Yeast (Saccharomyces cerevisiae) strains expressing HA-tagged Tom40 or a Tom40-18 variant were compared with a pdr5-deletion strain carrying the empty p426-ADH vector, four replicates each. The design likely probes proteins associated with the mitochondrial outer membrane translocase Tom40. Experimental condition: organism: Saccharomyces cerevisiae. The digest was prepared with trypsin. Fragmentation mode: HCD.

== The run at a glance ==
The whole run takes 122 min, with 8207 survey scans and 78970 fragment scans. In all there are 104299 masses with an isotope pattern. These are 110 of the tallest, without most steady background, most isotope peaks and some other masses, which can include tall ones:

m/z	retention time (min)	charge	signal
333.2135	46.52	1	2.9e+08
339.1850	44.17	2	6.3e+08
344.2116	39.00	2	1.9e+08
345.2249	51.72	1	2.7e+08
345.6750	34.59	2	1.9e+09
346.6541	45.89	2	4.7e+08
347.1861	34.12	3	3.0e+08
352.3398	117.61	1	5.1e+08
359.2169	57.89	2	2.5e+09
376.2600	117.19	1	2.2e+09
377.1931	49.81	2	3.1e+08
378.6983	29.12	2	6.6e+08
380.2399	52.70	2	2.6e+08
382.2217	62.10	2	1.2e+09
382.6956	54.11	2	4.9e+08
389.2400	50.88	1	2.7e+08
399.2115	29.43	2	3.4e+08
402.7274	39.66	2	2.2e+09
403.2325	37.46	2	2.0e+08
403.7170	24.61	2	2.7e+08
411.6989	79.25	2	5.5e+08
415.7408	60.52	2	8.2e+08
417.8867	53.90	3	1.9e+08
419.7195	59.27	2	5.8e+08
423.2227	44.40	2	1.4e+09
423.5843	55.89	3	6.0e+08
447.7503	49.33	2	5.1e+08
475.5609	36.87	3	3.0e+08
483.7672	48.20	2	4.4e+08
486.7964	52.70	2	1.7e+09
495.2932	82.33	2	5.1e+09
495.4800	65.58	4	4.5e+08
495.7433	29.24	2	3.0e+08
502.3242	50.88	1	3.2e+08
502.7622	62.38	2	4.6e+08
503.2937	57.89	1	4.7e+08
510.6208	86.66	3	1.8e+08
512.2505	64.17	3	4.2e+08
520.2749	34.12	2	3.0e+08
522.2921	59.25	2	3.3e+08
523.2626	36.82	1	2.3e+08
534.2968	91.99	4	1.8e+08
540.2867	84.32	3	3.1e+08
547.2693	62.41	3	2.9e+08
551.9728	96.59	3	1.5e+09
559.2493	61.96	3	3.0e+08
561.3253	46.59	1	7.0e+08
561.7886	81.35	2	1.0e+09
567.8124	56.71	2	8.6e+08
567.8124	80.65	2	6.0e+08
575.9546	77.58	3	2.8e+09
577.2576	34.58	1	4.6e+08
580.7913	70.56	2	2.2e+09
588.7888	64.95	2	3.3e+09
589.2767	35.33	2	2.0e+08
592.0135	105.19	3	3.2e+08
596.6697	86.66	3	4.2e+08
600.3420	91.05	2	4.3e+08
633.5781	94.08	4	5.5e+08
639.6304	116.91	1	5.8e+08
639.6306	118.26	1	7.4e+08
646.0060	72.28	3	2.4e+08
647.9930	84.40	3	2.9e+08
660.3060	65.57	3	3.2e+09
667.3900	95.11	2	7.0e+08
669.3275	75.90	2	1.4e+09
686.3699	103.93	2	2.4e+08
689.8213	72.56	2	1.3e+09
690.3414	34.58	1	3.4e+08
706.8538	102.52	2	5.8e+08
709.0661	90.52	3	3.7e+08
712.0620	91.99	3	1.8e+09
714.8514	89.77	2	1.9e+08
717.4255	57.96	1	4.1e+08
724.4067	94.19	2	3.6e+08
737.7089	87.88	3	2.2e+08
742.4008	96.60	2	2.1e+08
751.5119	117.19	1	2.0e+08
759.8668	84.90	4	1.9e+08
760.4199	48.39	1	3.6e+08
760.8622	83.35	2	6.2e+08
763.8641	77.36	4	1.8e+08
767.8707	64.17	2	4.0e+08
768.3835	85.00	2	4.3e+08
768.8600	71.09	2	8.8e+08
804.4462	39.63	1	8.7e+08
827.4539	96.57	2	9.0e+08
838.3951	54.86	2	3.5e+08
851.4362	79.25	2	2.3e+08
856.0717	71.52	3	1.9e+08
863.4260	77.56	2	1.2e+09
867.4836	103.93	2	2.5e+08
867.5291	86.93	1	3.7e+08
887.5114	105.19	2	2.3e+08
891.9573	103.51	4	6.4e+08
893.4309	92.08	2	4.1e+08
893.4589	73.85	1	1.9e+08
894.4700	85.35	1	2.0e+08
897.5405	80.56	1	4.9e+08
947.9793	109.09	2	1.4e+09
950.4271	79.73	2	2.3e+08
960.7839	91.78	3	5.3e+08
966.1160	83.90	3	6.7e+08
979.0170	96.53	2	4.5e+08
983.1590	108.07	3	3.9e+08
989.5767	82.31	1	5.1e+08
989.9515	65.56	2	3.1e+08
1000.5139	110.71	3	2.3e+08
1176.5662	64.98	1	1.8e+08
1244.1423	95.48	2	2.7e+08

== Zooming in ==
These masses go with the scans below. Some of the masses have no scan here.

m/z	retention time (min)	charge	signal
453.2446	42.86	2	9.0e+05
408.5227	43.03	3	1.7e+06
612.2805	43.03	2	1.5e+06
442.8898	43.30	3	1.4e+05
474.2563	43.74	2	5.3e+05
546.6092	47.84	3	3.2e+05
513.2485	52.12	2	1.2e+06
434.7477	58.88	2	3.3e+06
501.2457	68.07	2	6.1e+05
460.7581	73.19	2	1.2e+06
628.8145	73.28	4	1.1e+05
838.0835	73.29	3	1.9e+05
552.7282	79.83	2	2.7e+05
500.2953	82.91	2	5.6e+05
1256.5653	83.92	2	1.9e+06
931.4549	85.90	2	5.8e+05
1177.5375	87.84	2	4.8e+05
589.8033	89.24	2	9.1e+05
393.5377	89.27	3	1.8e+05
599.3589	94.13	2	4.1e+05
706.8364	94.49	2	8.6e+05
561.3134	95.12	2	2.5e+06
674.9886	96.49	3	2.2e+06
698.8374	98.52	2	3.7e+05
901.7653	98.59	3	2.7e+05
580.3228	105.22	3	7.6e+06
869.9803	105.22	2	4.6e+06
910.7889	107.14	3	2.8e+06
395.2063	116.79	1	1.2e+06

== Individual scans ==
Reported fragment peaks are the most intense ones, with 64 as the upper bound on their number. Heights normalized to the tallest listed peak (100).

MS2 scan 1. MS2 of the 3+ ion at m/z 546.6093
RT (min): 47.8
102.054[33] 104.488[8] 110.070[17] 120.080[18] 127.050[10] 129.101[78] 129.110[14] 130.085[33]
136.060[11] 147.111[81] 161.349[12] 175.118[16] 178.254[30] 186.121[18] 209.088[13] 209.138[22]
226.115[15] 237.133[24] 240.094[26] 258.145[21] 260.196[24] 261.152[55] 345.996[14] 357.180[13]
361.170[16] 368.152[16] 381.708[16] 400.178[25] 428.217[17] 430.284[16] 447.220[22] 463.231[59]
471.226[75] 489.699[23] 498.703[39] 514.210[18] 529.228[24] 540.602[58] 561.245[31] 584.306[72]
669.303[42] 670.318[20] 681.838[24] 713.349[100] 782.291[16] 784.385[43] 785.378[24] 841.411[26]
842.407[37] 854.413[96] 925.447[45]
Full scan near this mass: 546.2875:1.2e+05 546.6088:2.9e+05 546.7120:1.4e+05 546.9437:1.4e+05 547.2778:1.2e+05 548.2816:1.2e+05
Putative peptide: RQGELEAGKETYEK, 99%
Ions assigned:
* 147.111 = y(1)
* 669.303 = y(5)
* 854.413 = y(7)
* 925.447 = y(8)
* 463.231 = y(8)(2+)
* 471.226 = b(4)
* 584.306 = b(5)
* 713.349 = b(6)
* 357.180 = b(6)(2+)
* 784.385 = b(7)
* 841.411 = b(8)
* 681.838 = b(12)(2+)
* 129.101 = y(1)-H2O
* 130.085 = y(1)-NH3
* 258.145 = y(2)-H2O
* 129.110 = a(1)
* 540.602 = p-H2O(3+)
* 186.121 = internal GK
* 102.054 = imm E

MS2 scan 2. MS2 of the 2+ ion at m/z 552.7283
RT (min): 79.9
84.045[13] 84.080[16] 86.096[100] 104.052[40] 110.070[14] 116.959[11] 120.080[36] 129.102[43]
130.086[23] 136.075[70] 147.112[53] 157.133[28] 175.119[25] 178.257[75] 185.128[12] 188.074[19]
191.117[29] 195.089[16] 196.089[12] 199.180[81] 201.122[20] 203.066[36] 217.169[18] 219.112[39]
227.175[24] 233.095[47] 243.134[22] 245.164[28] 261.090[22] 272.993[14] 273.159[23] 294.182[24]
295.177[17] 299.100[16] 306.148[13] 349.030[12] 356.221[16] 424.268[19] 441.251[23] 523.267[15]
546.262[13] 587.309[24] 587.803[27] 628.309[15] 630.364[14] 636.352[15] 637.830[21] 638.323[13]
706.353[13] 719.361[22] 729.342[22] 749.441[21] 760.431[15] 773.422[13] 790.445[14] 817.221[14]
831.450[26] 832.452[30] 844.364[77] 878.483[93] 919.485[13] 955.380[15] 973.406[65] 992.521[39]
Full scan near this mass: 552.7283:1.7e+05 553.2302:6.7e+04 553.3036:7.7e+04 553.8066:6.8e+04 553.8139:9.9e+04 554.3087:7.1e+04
Putative peptide: MEDNC[+71.0371]FFK, 90%
Ions assigned:
* 147.112 = y(1)
* 294.182 = y(2)
* 441.251 = y(3)
* 729.342 = y(5)
* 844.364 = y(6)
* 973.406 = y(7)
* 261.090 = b(2)
* 129.102 = y(1)-H2O
* 130.086 = y(1)-NH3
* 955.380 = y(7)-H2O
* 233.095 = a(2)
* 84.045 = imm E-H2O
* 84.080 = imm K-NH3
* 104.052 = imm M
* 120.080 = imm F

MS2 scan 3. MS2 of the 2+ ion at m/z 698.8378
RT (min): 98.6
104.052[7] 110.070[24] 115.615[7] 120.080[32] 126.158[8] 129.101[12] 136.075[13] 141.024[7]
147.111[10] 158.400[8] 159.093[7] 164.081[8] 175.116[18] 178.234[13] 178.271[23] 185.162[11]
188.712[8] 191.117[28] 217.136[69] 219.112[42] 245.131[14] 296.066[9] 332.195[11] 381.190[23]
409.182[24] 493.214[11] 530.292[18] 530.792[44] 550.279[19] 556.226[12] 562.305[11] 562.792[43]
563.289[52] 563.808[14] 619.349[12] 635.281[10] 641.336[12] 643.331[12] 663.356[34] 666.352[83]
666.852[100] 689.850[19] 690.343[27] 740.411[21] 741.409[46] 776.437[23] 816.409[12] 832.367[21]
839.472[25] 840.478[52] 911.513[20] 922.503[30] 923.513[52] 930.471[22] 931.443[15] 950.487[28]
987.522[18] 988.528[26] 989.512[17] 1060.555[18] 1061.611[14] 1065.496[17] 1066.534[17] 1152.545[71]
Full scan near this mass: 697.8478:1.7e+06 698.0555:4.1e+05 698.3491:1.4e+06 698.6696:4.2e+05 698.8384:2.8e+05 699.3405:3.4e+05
Putative peptide: MLSDC[+71.0371]LLNNFR, 90%
Ions assigned:
* 175.116 = y(1)
* 550.279 = y(4)
* 663.356 = y(5)
* 776.437 = y(6)
* 950.487 = y(7)
* 1065.496 = y(8)
* 1152.545 = y(9)
* 245.131 = b(2)
* 217.136 = a(2)
* 104.052 = imm M
* 120.080 = imm F

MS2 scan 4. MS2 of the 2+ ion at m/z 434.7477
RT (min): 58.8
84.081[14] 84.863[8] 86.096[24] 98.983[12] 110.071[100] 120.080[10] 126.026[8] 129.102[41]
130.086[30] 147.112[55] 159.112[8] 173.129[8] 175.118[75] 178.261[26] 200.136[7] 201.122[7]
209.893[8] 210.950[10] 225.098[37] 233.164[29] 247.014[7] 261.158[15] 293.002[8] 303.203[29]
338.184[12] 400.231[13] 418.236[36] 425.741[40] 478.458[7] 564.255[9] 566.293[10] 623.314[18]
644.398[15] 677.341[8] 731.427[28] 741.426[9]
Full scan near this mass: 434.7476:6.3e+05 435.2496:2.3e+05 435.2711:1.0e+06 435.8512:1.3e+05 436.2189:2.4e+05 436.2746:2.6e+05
Putative peptide: HSLLN[+0.9840]GVK, 98%
Ions assigned:
* 147.112 = y(1)
* 303.203 = y(3)
* 644.398 = y(6)
* 731.427 = y(7)
* 225.098 = b(2)
* 338.184 = b(3)
* 566.293 = b(5)
* 623.314 = b(6)
* 129.102 = y(1)-H2O
* 130.086 = y(1)-NH3
* 425.741 = p-H2O(2+)
* 173.129 = internal SL-CO
* 201.122 = internal SL
* 84.081 = imm K-NH3
* 86.096 = imm L/I
* 110.071 = imm H

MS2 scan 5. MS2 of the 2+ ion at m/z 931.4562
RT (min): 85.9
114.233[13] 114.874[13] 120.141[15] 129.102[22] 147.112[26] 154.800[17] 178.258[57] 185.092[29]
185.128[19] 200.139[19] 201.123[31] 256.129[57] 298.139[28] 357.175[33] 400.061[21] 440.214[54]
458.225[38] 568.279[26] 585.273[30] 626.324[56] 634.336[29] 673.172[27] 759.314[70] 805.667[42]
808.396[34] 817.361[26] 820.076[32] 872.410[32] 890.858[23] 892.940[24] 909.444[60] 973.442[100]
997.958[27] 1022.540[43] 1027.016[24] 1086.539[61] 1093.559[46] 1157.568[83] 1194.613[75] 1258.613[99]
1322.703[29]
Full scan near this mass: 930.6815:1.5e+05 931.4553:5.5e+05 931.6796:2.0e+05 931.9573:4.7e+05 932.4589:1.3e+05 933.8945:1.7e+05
Putative peptide: SSVTTQTALTLC[+71.0371]SM[+15.9949]GFK, 90%
Ions assigned:
* 147.112 = y(1)
* 585.273 = y(5)
* 759.314 = y(6)
* 872.410 = y(7)
* 973.442 = y(8)
* 1086.539 = y(9)
* 1157.568 = y(10)
* 1258.613 = y(11)
* 129.102 = y(1)-H2O
* 808.396 = y(7)-CH4SO
* 909.444 = y(8)-CH4SO
* 1194.613 = y(11)-CH4SO
* 256.129 = b(3)-H2O
* 357.175 = b(4)-H2O
* 458.225 = b(5)-H2O

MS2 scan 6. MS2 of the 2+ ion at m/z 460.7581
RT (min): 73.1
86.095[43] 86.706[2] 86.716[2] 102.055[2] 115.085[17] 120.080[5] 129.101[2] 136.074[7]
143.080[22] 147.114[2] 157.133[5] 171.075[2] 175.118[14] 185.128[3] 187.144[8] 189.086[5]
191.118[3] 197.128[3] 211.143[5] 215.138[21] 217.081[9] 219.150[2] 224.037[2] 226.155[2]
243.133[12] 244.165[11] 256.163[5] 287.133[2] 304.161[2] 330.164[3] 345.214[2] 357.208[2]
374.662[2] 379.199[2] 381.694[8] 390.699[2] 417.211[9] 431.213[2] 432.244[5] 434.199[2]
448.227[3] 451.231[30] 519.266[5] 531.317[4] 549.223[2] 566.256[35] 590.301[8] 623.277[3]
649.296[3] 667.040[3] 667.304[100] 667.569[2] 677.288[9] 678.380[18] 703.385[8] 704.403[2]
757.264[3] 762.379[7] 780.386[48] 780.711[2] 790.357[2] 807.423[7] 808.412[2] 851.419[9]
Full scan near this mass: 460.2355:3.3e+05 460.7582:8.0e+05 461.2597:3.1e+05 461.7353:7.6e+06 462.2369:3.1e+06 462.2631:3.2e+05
Putative peptide: LEFVSTPK, 99%
Ions assigned:
* 147.114 = y(1)
* 244.165 = y(2)
* 345.214 = y(3)
* 432.244 = y(4)
* 531.317 = y(5)
* 678.380 = y(6)
* 807.423 = y(7)
* 243.133 = b(2)
* 129.101 = y(1)-H2O
* 226.155 = y(2)-H2O
* 215.138 = a(2)
* 86.095 = imm L/I
* 102.055 = imm E
* 120.080 = imm F

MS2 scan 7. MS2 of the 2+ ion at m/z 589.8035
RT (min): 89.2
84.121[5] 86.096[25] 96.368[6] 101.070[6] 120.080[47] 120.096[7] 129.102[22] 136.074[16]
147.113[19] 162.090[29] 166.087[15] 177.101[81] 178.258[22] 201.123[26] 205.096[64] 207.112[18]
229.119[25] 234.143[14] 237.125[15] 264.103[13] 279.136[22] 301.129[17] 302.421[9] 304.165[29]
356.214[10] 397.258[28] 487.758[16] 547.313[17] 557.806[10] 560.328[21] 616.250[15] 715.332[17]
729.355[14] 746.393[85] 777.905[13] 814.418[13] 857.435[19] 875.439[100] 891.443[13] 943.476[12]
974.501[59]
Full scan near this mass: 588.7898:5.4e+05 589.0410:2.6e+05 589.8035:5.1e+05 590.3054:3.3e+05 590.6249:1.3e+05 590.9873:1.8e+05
Putative peptide: GFVEWYHLK, 99%
Ions assigned:
* 147.113 = y(1)
* 397.258 = y(3)
* 560.328 = y(4)
* 746.393 = y(5)
* 875.439 = y(6)
* 974.501 = y(7)
* 487.758 = y(7)(2+)
* 205.096 = b(2)
* 304.165 = b(3)
* 129.102 = y(1)-H2O
* 857.435 = y(6)-H2O
* 177.101 = a(2)
* 201.123 = internal VE-CO
* 229.119 = internal VE
* 301.129 = internal YH
* 616.250 = internal EWYH
* 86.096 = imm L/I
* 120.080 = imm F
* 136.074 = imm Y

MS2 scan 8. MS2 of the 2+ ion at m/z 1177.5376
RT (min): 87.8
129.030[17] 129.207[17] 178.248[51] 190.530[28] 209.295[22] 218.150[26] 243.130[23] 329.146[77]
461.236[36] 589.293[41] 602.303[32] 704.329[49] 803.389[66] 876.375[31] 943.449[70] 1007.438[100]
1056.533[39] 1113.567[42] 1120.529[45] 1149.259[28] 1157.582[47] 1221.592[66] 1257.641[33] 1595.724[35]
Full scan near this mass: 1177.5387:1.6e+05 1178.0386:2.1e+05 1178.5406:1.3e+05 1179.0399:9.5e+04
Putative peptide: VNDMGLETC[+71.0371]VTLGM[+15.9949]VDQDQAK, 90%
Ions assigned:
* 218.150 = y(2)
* 461.236 = y(4)
* 589.293 = y(5)
* 704.329 = y(6)
* 803.389 = y(7)
* 1007.438 = y(9)
* 1120.529 = y(10)
* 1221.592 = y(11)
* 1595.724 = y(14)
* 329.146 = b(3)
* 943.449 = y(9)-CH4SO
* 1056.533 = y(10)-CH4SO
* 1157.582 = y(11)-CH4SO

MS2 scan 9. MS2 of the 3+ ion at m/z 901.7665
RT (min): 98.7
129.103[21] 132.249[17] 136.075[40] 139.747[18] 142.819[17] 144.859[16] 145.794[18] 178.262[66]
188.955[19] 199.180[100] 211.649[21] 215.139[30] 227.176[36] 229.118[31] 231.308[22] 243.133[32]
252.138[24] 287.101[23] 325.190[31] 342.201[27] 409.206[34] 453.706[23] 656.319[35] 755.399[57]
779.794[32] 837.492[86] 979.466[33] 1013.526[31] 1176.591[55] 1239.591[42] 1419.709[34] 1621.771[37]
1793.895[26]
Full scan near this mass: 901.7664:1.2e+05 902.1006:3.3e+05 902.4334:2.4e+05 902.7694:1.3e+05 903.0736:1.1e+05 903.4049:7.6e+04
Putative peptide: IIDNGYAYATSDGSVYFDTLKFDK, 90%
Ions assigned:
* 409.206 = y(3)
* 1013.526 = y(8)
* 1176.591 = y(9)
* 1419.709 = y(12)
* 1621.771 = y(14)
* 227.176 = b(2)
* 342.201 = b(3)
* 129.103 = y(1)-H2O
* 199.180 = a(2)
* 136.075 = imm Y

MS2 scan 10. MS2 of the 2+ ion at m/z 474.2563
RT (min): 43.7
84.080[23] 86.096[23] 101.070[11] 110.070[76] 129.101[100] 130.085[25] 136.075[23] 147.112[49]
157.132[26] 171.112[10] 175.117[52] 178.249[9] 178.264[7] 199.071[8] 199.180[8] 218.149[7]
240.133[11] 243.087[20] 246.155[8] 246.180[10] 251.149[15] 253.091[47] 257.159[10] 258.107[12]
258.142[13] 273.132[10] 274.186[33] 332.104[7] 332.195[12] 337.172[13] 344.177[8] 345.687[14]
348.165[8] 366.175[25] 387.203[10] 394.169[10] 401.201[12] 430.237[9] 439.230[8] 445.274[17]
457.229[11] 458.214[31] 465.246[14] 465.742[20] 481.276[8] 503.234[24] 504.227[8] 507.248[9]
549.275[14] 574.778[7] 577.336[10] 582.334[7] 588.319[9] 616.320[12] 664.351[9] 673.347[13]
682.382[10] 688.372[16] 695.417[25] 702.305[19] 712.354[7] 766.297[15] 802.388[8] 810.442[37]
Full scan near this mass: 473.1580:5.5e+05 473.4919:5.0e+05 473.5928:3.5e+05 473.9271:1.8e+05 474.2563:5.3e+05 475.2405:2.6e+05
Putative peptide: HDLHLGQK, 99%
Ions assigned:
* 147.112 = y(1)
* 332.195 = y(3)
* 445.274 = y(4)
* 582.334 = y(5)
* 695.417 = y(6)
* 810.442 = y(7)
* 253.091 = b(2)
* 366.175 = b(3)
* 503.234 = b(4)
* 616.320 = b(5)
* 673.347 = b(6)
* 337.172 = b(6)(2+)
* 401.201 = b(7)(2+)
* 129.101 = y(1)-H2O
* 130.085 = y(1)-NH3
* 257.159 = y(2)-H2O
* 258.142 = y(2)-NH3
* 348.165 = b(3)-H2O
* 588.319 = a(5)
* 465.246 = p-H2O(2+)
* 465.742 = p-NH3(2+)
* 171.112 = internal LG
* 251.149 = internal LH
* 84.080 = imm K-NH3
* 86.096 = imm L/I
* 101.070 = imm Q
* 110.070 = imm H

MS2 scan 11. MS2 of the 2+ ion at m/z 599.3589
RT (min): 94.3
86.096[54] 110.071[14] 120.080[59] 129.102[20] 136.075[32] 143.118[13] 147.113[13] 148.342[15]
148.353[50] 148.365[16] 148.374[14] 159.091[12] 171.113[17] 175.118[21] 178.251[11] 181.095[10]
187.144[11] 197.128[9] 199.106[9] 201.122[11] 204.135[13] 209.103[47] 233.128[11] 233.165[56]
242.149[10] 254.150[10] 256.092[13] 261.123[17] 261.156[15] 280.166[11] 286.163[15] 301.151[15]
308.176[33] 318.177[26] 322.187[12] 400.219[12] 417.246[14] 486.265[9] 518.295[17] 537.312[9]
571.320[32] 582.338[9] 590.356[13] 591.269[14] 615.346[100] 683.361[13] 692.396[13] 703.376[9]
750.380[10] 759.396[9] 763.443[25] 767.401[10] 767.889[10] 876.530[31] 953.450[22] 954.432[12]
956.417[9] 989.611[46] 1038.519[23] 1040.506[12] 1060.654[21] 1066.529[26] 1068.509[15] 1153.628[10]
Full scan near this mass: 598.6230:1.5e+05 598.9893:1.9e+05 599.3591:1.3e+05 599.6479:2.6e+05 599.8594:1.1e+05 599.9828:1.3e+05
Putative peptide: HALLAFTLGVR, 99%
Ions assigned:
* 175.118 = y(1)
* 763.443 = y(7)
* 876.530 = y(8)
* 989.611 = y(9)
* 1060.654 = y(10)
* 209.103 = b(2)
* 322.187 = b(3)
* 590.356 = p-H2O(2+)
* 86.096 = imm L/I
* 110.071 = imm H
* 120.080 = imm F

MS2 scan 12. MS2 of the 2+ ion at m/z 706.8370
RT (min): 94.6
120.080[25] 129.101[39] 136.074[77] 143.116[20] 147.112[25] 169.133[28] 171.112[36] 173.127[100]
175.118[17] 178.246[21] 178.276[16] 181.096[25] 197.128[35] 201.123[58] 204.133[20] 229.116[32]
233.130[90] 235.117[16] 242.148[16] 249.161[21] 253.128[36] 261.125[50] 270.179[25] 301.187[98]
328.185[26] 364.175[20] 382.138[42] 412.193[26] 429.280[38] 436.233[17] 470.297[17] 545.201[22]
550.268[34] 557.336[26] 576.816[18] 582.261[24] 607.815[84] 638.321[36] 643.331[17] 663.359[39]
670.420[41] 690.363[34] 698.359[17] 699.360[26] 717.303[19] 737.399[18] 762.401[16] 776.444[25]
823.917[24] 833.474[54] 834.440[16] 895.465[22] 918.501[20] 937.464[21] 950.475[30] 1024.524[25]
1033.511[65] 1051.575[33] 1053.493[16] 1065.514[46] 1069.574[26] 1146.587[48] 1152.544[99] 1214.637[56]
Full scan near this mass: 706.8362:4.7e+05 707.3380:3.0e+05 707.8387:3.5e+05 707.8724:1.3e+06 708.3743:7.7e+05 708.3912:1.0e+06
Against scan 3, the neutral mass is about 16.00 Da heavier. The peaks in common include that scan's y(1), y(4), y(5), y(6), y(7), y(8) and y(9). Moved by the same mass: that scan's b(2) to 261.125.
Putative peptide: M[+15.9949]LSDC[+71.0371]LLNNFR, 90%
Ions assigned:
* 175.118 = y(1)
* 436.233 = y(3)
* 550.268 = y(4)
* 663.359 = y(5)
* 776.444 = y(6)
* 950.475 = y(7)
* 1065.514 = y(8)
* 1152.544 = y(9)
* 261.125 = b(2)
* 197.128 = b(2)-CH4SO
* 233.130 = a(2)
* 120.080 = imm F

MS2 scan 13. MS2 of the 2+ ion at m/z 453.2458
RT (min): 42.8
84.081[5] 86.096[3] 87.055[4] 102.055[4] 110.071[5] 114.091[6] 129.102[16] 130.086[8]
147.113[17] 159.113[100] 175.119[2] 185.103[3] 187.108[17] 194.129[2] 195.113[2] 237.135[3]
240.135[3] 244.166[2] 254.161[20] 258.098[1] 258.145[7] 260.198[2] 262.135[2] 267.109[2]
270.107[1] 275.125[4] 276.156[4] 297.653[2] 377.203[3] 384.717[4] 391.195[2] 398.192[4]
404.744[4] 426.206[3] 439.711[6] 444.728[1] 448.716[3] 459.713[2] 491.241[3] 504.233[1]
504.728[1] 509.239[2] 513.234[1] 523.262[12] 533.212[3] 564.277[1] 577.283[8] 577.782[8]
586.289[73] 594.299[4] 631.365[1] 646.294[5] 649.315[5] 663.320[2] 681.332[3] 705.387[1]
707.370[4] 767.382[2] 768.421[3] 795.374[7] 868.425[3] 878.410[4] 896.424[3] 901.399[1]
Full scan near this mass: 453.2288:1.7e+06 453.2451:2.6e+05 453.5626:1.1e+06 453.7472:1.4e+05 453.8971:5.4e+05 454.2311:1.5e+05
Putative peptide: HHEELLK, 90%
Ions assigned:
* 147.113 = y(1)
* 260.198 = y(2)
* 631.365 = y(5)
* 768.421 = y(6)
* 384.717 = y(6)(2+)
* 275.125 = b(2)
* 533.212 = b(4)
* 267.109 = b(4)(2+)
* 646.294 = b(5)
* 129.102 = y(1)-H2O
* 130.086 = y(1)-NH3
* 444.728 = p-NH3(2+)
* 84.081 = imm K-NH3
* 86.096 = imm L/I
* 102.055 = imm E
* 110.071 = imm H

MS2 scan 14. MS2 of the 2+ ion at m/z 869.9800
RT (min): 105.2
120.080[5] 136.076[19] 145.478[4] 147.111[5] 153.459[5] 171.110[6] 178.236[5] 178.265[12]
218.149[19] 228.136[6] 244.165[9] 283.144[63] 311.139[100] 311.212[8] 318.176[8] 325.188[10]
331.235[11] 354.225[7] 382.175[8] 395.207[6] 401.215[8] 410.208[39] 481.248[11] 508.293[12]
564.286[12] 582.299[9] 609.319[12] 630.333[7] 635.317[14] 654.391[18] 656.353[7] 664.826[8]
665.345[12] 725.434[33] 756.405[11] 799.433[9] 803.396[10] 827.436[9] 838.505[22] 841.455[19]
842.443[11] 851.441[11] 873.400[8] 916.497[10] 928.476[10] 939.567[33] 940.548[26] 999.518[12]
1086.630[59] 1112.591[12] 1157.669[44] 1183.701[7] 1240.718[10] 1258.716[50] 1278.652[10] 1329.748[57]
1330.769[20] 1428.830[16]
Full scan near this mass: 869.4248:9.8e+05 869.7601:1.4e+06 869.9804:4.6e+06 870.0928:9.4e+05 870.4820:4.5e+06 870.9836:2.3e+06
Putative peptide: YFVATAFTLASHVIAK, 99%
Ions assigned:
* 147.111 = y(1)
* 218.149 = y(2)
* 331.235 = y(3)
* 654.391 = y(6)
* 725.434 = y(7)
* 838.505 = y(8)
* 939.567 = y(9)
* 1086.630 = y(10)
* 1157.669 = y(11)
* 1258.716 = y(12)
* 1329.748 = y(13)
* 1428.830 = y(14)
* 311.139 = b(2)
* 410.208 = b(3)
* 481.248 = b(4)
* 582.299 = b(5)
* 1240.718 = y(12)-H2O
* 564.286 = b(5)-H2O
* 635.317 = b(6)-H2O
* 283.144 = a(2)
* 395.207 = internal ASHV
* 120.080 = imm F
* 136.076 = imm Y

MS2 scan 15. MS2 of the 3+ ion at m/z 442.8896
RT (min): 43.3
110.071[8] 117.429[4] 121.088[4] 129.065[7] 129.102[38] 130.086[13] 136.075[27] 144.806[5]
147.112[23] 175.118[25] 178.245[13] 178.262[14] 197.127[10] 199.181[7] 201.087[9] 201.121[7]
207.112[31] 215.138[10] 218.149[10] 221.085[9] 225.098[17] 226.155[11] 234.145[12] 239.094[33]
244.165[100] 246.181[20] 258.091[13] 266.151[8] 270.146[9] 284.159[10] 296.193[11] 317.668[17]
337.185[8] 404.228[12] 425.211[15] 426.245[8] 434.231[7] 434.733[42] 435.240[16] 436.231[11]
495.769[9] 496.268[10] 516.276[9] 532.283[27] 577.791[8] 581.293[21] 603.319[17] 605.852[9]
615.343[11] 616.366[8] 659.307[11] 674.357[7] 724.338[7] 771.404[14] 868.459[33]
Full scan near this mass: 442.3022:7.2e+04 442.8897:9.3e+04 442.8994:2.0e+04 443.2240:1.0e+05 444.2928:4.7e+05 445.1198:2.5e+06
Putative peptide: AYSHPPAAGAQTR, 99%
Ions assigned:
* 175.118 = y(1)
* 404.228 = y(3)
* 532.283 = y(5)
* 603.319 = y(6)
* 674.357 = y(7)
* 771.404 = y(8)
* 868.459 = y(9)
* 434.733 = y(9)(2+)
* 724.338 = b(7)
* 207.112 = a(2)
* 266.151 = internal PPA
* 337.185 = internal PPAA
* 110.071 = imm H
* 136.075 = imm Y

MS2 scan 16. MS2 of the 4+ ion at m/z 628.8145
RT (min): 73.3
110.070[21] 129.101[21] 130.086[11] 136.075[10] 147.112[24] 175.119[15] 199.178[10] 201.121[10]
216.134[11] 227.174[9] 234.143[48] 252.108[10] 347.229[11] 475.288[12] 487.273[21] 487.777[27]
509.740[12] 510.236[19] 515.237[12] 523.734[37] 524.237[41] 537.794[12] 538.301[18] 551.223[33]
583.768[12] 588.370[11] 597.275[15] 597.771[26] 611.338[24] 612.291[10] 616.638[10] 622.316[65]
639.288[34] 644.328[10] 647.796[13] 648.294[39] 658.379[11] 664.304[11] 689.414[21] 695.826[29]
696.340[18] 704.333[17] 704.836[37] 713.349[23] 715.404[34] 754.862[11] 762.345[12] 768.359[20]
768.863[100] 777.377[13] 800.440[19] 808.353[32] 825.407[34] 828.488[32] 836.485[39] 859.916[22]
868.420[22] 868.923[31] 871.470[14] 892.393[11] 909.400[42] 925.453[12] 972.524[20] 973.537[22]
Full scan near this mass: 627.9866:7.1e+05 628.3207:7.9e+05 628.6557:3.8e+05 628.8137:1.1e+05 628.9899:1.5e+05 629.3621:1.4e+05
Putative peptide: HNAPVNEVVIHPNQGELISC[+71.0371]DR, 90%
Ions assigned:
* 175.119 = y(1)
* 551.223 = y(4)
* 664.304 = y(5)
* 777.377 = y(6)
* 252.108 = b(2)
* 762.345 = b(7)
* 868.420 = b(16)(2+)
* 768.359 = y(13)-NH3(2+)
* 859.916 = b(16)-NH3(2+)
* 972.524 = b(18)-H2O(2+)
* 110.070 = imm H
* 868.923 = b(16)(2+) M+1

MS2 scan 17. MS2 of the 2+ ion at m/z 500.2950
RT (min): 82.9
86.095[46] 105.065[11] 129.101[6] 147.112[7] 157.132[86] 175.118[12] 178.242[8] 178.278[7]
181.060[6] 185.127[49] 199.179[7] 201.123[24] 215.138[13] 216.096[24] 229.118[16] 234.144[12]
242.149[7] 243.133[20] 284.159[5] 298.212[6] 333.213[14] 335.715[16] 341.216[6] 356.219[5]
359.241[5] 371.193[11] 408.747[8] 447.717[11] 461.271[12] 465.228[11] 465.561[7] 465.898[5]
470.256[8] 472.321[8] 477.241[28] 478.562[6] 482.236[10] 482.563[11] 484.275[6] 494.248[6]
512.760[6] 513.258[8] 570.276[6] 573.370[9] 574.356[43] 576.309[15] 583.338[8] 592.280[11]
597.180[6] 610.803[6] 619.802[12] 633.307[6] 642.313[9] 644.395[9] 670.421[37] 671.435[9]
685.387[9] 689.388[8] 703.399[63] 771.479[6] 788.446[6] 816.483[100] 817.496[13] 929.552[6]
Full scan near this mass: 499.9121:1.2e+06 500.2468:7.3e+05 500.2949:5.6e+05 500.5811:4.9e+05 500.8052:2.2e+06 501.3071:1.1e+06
Putative peptide: DLTPTILAR, 99%
Ions assigned:
* 175.118 = y(1)
* 359.241 = y(3)
* 472.321 = y(4)
* 573.370 = y(5)
* 670.421 = y(6)
* 335.715 = y(6)(2+)
* 771.479 = y(7)
* 229.118 = b(2)
* 201.123 = a(2)
* 86.095 = imm L/I

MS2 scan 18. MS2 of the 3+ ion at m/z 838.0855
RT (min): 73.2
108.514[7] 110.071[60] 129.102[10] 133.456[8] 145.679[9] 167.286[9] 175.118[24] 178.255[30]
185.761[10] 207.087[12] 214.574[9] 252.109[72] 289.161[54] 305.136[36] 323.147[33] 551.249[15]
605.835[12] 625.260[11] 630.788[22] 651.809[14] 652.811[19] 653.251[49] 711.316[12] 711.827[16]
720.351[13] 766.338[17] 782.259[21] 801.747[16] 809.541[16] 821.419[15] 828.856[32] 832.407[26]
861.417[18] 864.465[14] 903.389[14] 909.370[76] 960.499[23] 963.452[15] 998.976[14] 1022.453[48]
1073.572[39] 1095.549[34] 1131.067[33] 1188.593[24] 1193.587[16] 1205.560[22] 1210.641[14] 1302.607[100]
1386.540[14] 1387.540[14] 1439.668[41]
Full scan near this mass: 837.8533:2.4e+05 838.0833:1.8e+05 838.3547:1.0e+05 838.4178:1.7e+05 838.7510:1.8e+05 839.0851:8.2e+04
Putative peptide: HNAPVNEVVIHPNQGELISC[+71.0371]DR, 90%
Ions assigned:
* 175.118 = y(1)
* 963.452 = y(8)
* 1205.560 = y(10)
* 1302.607 = y(11)
* 651.809 = y(11)(2+)
* 1439.668 = y(12)
* 1095.549 = y(19)(2+)
* 1131.067 = y(20)(2+)
* 252.109 = b(2)
* 323.147 = b(3)
* 861.417 = b(8)
* 960.499 = b(9)
* 1073.572 = b(10)
* 1210.641 = b(11)
* 711.827 = y(12)-NH3(2+)
* 305.136 = b(3)-H2O
* 832.407 = p-NH3(3+)
* 110.071 = imm H

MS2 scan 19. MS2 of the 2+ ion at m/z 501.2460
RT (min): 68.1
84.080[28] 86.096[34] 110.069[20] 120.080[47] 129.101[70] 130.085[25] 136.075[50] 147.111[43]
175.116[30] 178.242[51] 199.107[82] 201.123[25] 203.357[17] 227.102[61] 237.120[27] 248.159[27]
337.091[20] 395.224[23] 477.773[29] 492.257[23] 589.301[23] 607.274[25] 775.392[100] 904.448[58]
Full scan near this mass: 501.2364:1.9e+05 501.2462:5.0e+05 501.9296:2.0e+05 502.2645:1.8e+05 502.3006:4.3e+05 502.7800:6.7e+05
Putative peptide: PEWGHFTK, 99%
Ions assigned:
* 147.111 = y(1)
* 248.159 = y(2)
* 395.224 = y(3)
* 589.301 = y(5)
* 775.392 = y(6)
* 904.448 = y(7)
* 227.102 = b(2)
* 607.274 = b(5)
* 129.101 = y(1)-H2O
* 130.085 = y(1)-NH3
* 199.107 = a(2)
* 84.080 = imm K-NH3
* 110.069 = imm H
* 120.080 = imm F

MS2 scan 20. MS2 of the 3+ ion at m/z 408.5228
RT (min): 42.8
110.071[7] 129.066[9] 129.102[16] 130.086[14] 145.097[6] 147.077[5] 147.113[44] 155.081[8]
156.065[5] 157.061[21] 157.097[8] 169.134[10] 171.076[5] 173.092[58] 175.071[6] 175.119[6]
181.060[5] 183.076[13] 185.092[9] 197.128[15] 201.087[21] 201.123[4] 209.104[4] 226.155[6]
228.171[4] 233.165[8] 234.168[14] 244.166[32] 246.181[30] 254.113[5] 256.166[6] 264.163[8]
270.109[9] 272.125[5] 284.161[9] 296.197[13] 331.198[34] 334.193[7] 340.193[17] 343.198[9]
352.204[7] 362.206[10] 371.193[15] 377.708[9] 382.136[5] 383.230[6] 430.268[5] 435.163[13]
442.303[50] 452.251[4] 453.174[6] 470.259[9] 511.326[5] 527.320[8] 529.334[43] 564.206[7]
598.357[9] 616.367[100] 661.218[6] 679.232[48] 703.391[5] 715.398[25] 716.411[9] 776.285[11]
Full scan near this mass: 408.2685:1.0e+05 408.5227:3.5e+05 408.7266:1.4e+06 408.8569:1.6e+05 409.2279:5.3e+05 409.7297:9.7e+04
Putative peptide: EDAHEDPVSPK, 98%
Ions assigned:
* 147.113 = y(1)
* 244.166 = y(2)
* 331.198 = y(3)
* 430.268 = y(4)
* 527.320 = y(5)
* 264.163 = y(5)(2+)
* 453.174 = b(4)
* 129.102 = y(1)-H2O
* 130.086 = y(1)-NH3
* 226.155 = y(2)-H2O
* 157.097 = y(3)-H2O(2+)
* 435.163 = b(4)-H2O
* 564.206 = b(5)-H2O
* 679.232 = b(6)-H2O
* 776.285 = b(7)-H2O
* 284.161 = internal PVS
* 382.136 = internal HED
* 110.071 = imm H

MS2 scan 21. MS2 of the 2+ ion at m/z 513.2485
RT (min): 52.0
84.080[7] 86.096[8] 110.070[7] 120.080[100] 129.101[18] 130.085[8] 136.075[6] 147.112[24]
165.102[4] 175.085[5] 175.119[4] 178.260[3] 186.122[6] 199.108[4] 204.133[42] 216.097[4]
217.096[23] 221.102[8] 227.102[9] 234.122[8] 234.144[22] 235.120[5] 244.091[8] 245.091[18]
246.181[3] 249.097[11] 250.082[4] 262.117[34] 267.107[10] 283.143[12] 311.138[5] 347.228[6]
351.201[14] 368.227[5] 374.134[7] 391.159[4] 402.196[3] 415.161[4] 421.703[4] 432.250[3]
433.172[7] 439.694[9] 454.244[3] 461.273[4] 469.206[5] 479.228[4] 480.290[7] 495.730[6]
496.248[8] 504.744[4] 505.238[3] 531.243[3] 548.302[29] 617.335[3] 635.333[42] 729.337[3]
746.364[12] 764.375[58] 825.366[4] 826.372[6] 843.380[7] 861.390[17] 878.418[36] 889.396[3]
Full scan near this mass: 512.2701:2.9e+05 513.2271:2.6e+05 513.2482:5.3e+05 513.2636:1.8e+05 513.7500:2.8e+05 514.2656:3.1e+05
Putative peptide: FNESSNLSK, 99%
Ions assigned:
* 147.112 = y(1)
* 234.144 = y(2)
* 347.228 = y(3)
* 461.273 = y(4)
* 548.302 = y(5)
* 635.333 = y(6)
* 764.375 = y(7)
* 878.418 = y(8)
* 262.117 = b(2)
* 391.159 = b(3)
* 129.101 = y(1)-H2O
* 130.085 = y(1)-NH3
* 746.364 = y(7)-H2O
* 245.091 = b(2)-NH3
* 374.134 = b(3)-NH3
* 234.122 = a(2)
* 216.097 = internal NE-CO
* 244.091 = internal NE
* 402.196 = internal SSNL
* 84.080 = imm K-NH3
* 86.096 = imm L/I
* 120.080 = imm F

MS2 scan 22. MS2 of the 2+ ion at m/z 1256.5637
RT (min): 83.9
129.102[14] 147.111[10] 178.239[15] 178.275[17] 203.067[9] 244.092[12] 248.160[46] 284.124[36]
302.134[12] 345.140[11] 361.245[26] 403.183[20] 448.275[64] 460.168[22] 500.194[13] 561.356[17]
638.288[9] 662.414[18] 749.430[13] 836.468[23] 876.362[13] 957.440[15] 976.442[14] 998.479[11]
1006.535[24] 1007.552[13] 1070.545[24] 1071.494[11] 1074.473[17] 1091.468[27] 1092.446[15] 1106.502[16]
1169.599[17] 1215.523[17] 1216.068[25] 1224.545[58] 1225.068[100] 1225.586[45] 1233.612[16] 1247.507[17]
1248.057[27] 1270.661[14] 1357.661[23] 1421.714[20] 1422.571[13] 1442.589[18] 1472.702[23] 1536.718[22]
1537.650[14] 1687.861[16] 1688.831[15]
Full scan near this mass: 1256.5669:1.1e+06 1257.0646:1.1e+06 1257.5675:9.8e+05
Putative peptide: DSVTDQDSKDSTYSM[+15.9949]SSTLSLTK, 99%
Ions assigned:
* 147.111 = y(1)
* 248.160 = y(2)
* 361.245 = y(3)
* 448.275 = y(4)
* 561.356 = y(5)
* 662.414 = y(6)
* 749.430 = y(7)
* 836.468 = y(8)
* 1070.545 = y(10)
* 1233.612 = y(11)
* 1536.718 = y(14)
* 203.067 = b(2)
* 302.134 = b(3)
* 403.183 = b(4)
* 1091.468 = b(10)
* 1442.589 = b(13)
* 129.102 = y(1)-H2O
* 1006.535 = y(10)-CH4SO
* 1169.599 = y(11)-CH4SO
* 1472.702 = y(14)-CH4SO
* 284.124 = b(3)-H2O
* 500.194 = b(5)-H2O
* 1248.057 = p-NH3(2+)
* 345.140 = internal TDQ
* 460.168 = internal TDQD

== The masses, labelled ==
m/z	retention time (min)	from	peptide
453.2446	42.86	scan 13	HHEELLK
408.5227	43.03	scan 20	EDAHEDPVSPK
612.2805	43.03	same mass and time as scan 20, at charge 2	EDAHEDPVSPK
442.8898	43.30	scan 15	AYSHPPAAGAQTR
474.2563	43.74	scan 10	HDLHLGQK
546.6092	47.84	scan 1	RQGELEAGKETYEK
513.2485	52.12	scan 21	FNESSNLSK
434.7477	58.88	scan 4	HSLLN[+0.9840]GVK
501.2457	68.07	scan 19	PEWGHFTK
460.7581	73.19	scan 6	LEFVSTPK
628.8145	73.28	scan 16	HNAPVNEVVIHPNQGELISC[+71.0371]DR
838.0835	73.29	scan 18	HNAPVNEVVIHPNQGELISC[+71.0371]DR
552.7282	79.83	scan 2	MEDNC[+71.0371]FFK
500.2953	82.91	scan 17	DLTPTILAR
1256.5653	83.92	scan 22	DSVTDQDSKDSTYSM[+15.9949]SSTLSLTK
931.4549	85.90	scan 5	SSVTTQTALTLC[+71.0371]SM[+15.9949]GFK
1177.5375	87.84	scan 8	VNDMGLETC[+71.0371]VTLGM[+15.9949]VDQDQAK
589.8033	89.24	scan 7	GFVEWYHLK
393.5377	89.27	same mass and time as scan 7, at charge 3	GFVEWYHLK
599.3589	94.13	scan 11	HALLAFTLGVR
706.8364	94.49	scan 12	M[+15.9949]LSDC[+71.0371]LLNNFR
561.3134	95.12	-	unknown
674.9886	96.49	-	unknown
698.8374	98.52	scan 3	MLSDC[+71.0371]LLNNFR
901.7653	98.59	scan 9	IIDNGYAYATSDGSVYFDTLKFDK
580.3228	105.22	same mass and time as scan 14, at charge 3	YFVATAFTLASHVIAK
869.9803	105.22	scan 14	YFVATAFTLASHVIAK
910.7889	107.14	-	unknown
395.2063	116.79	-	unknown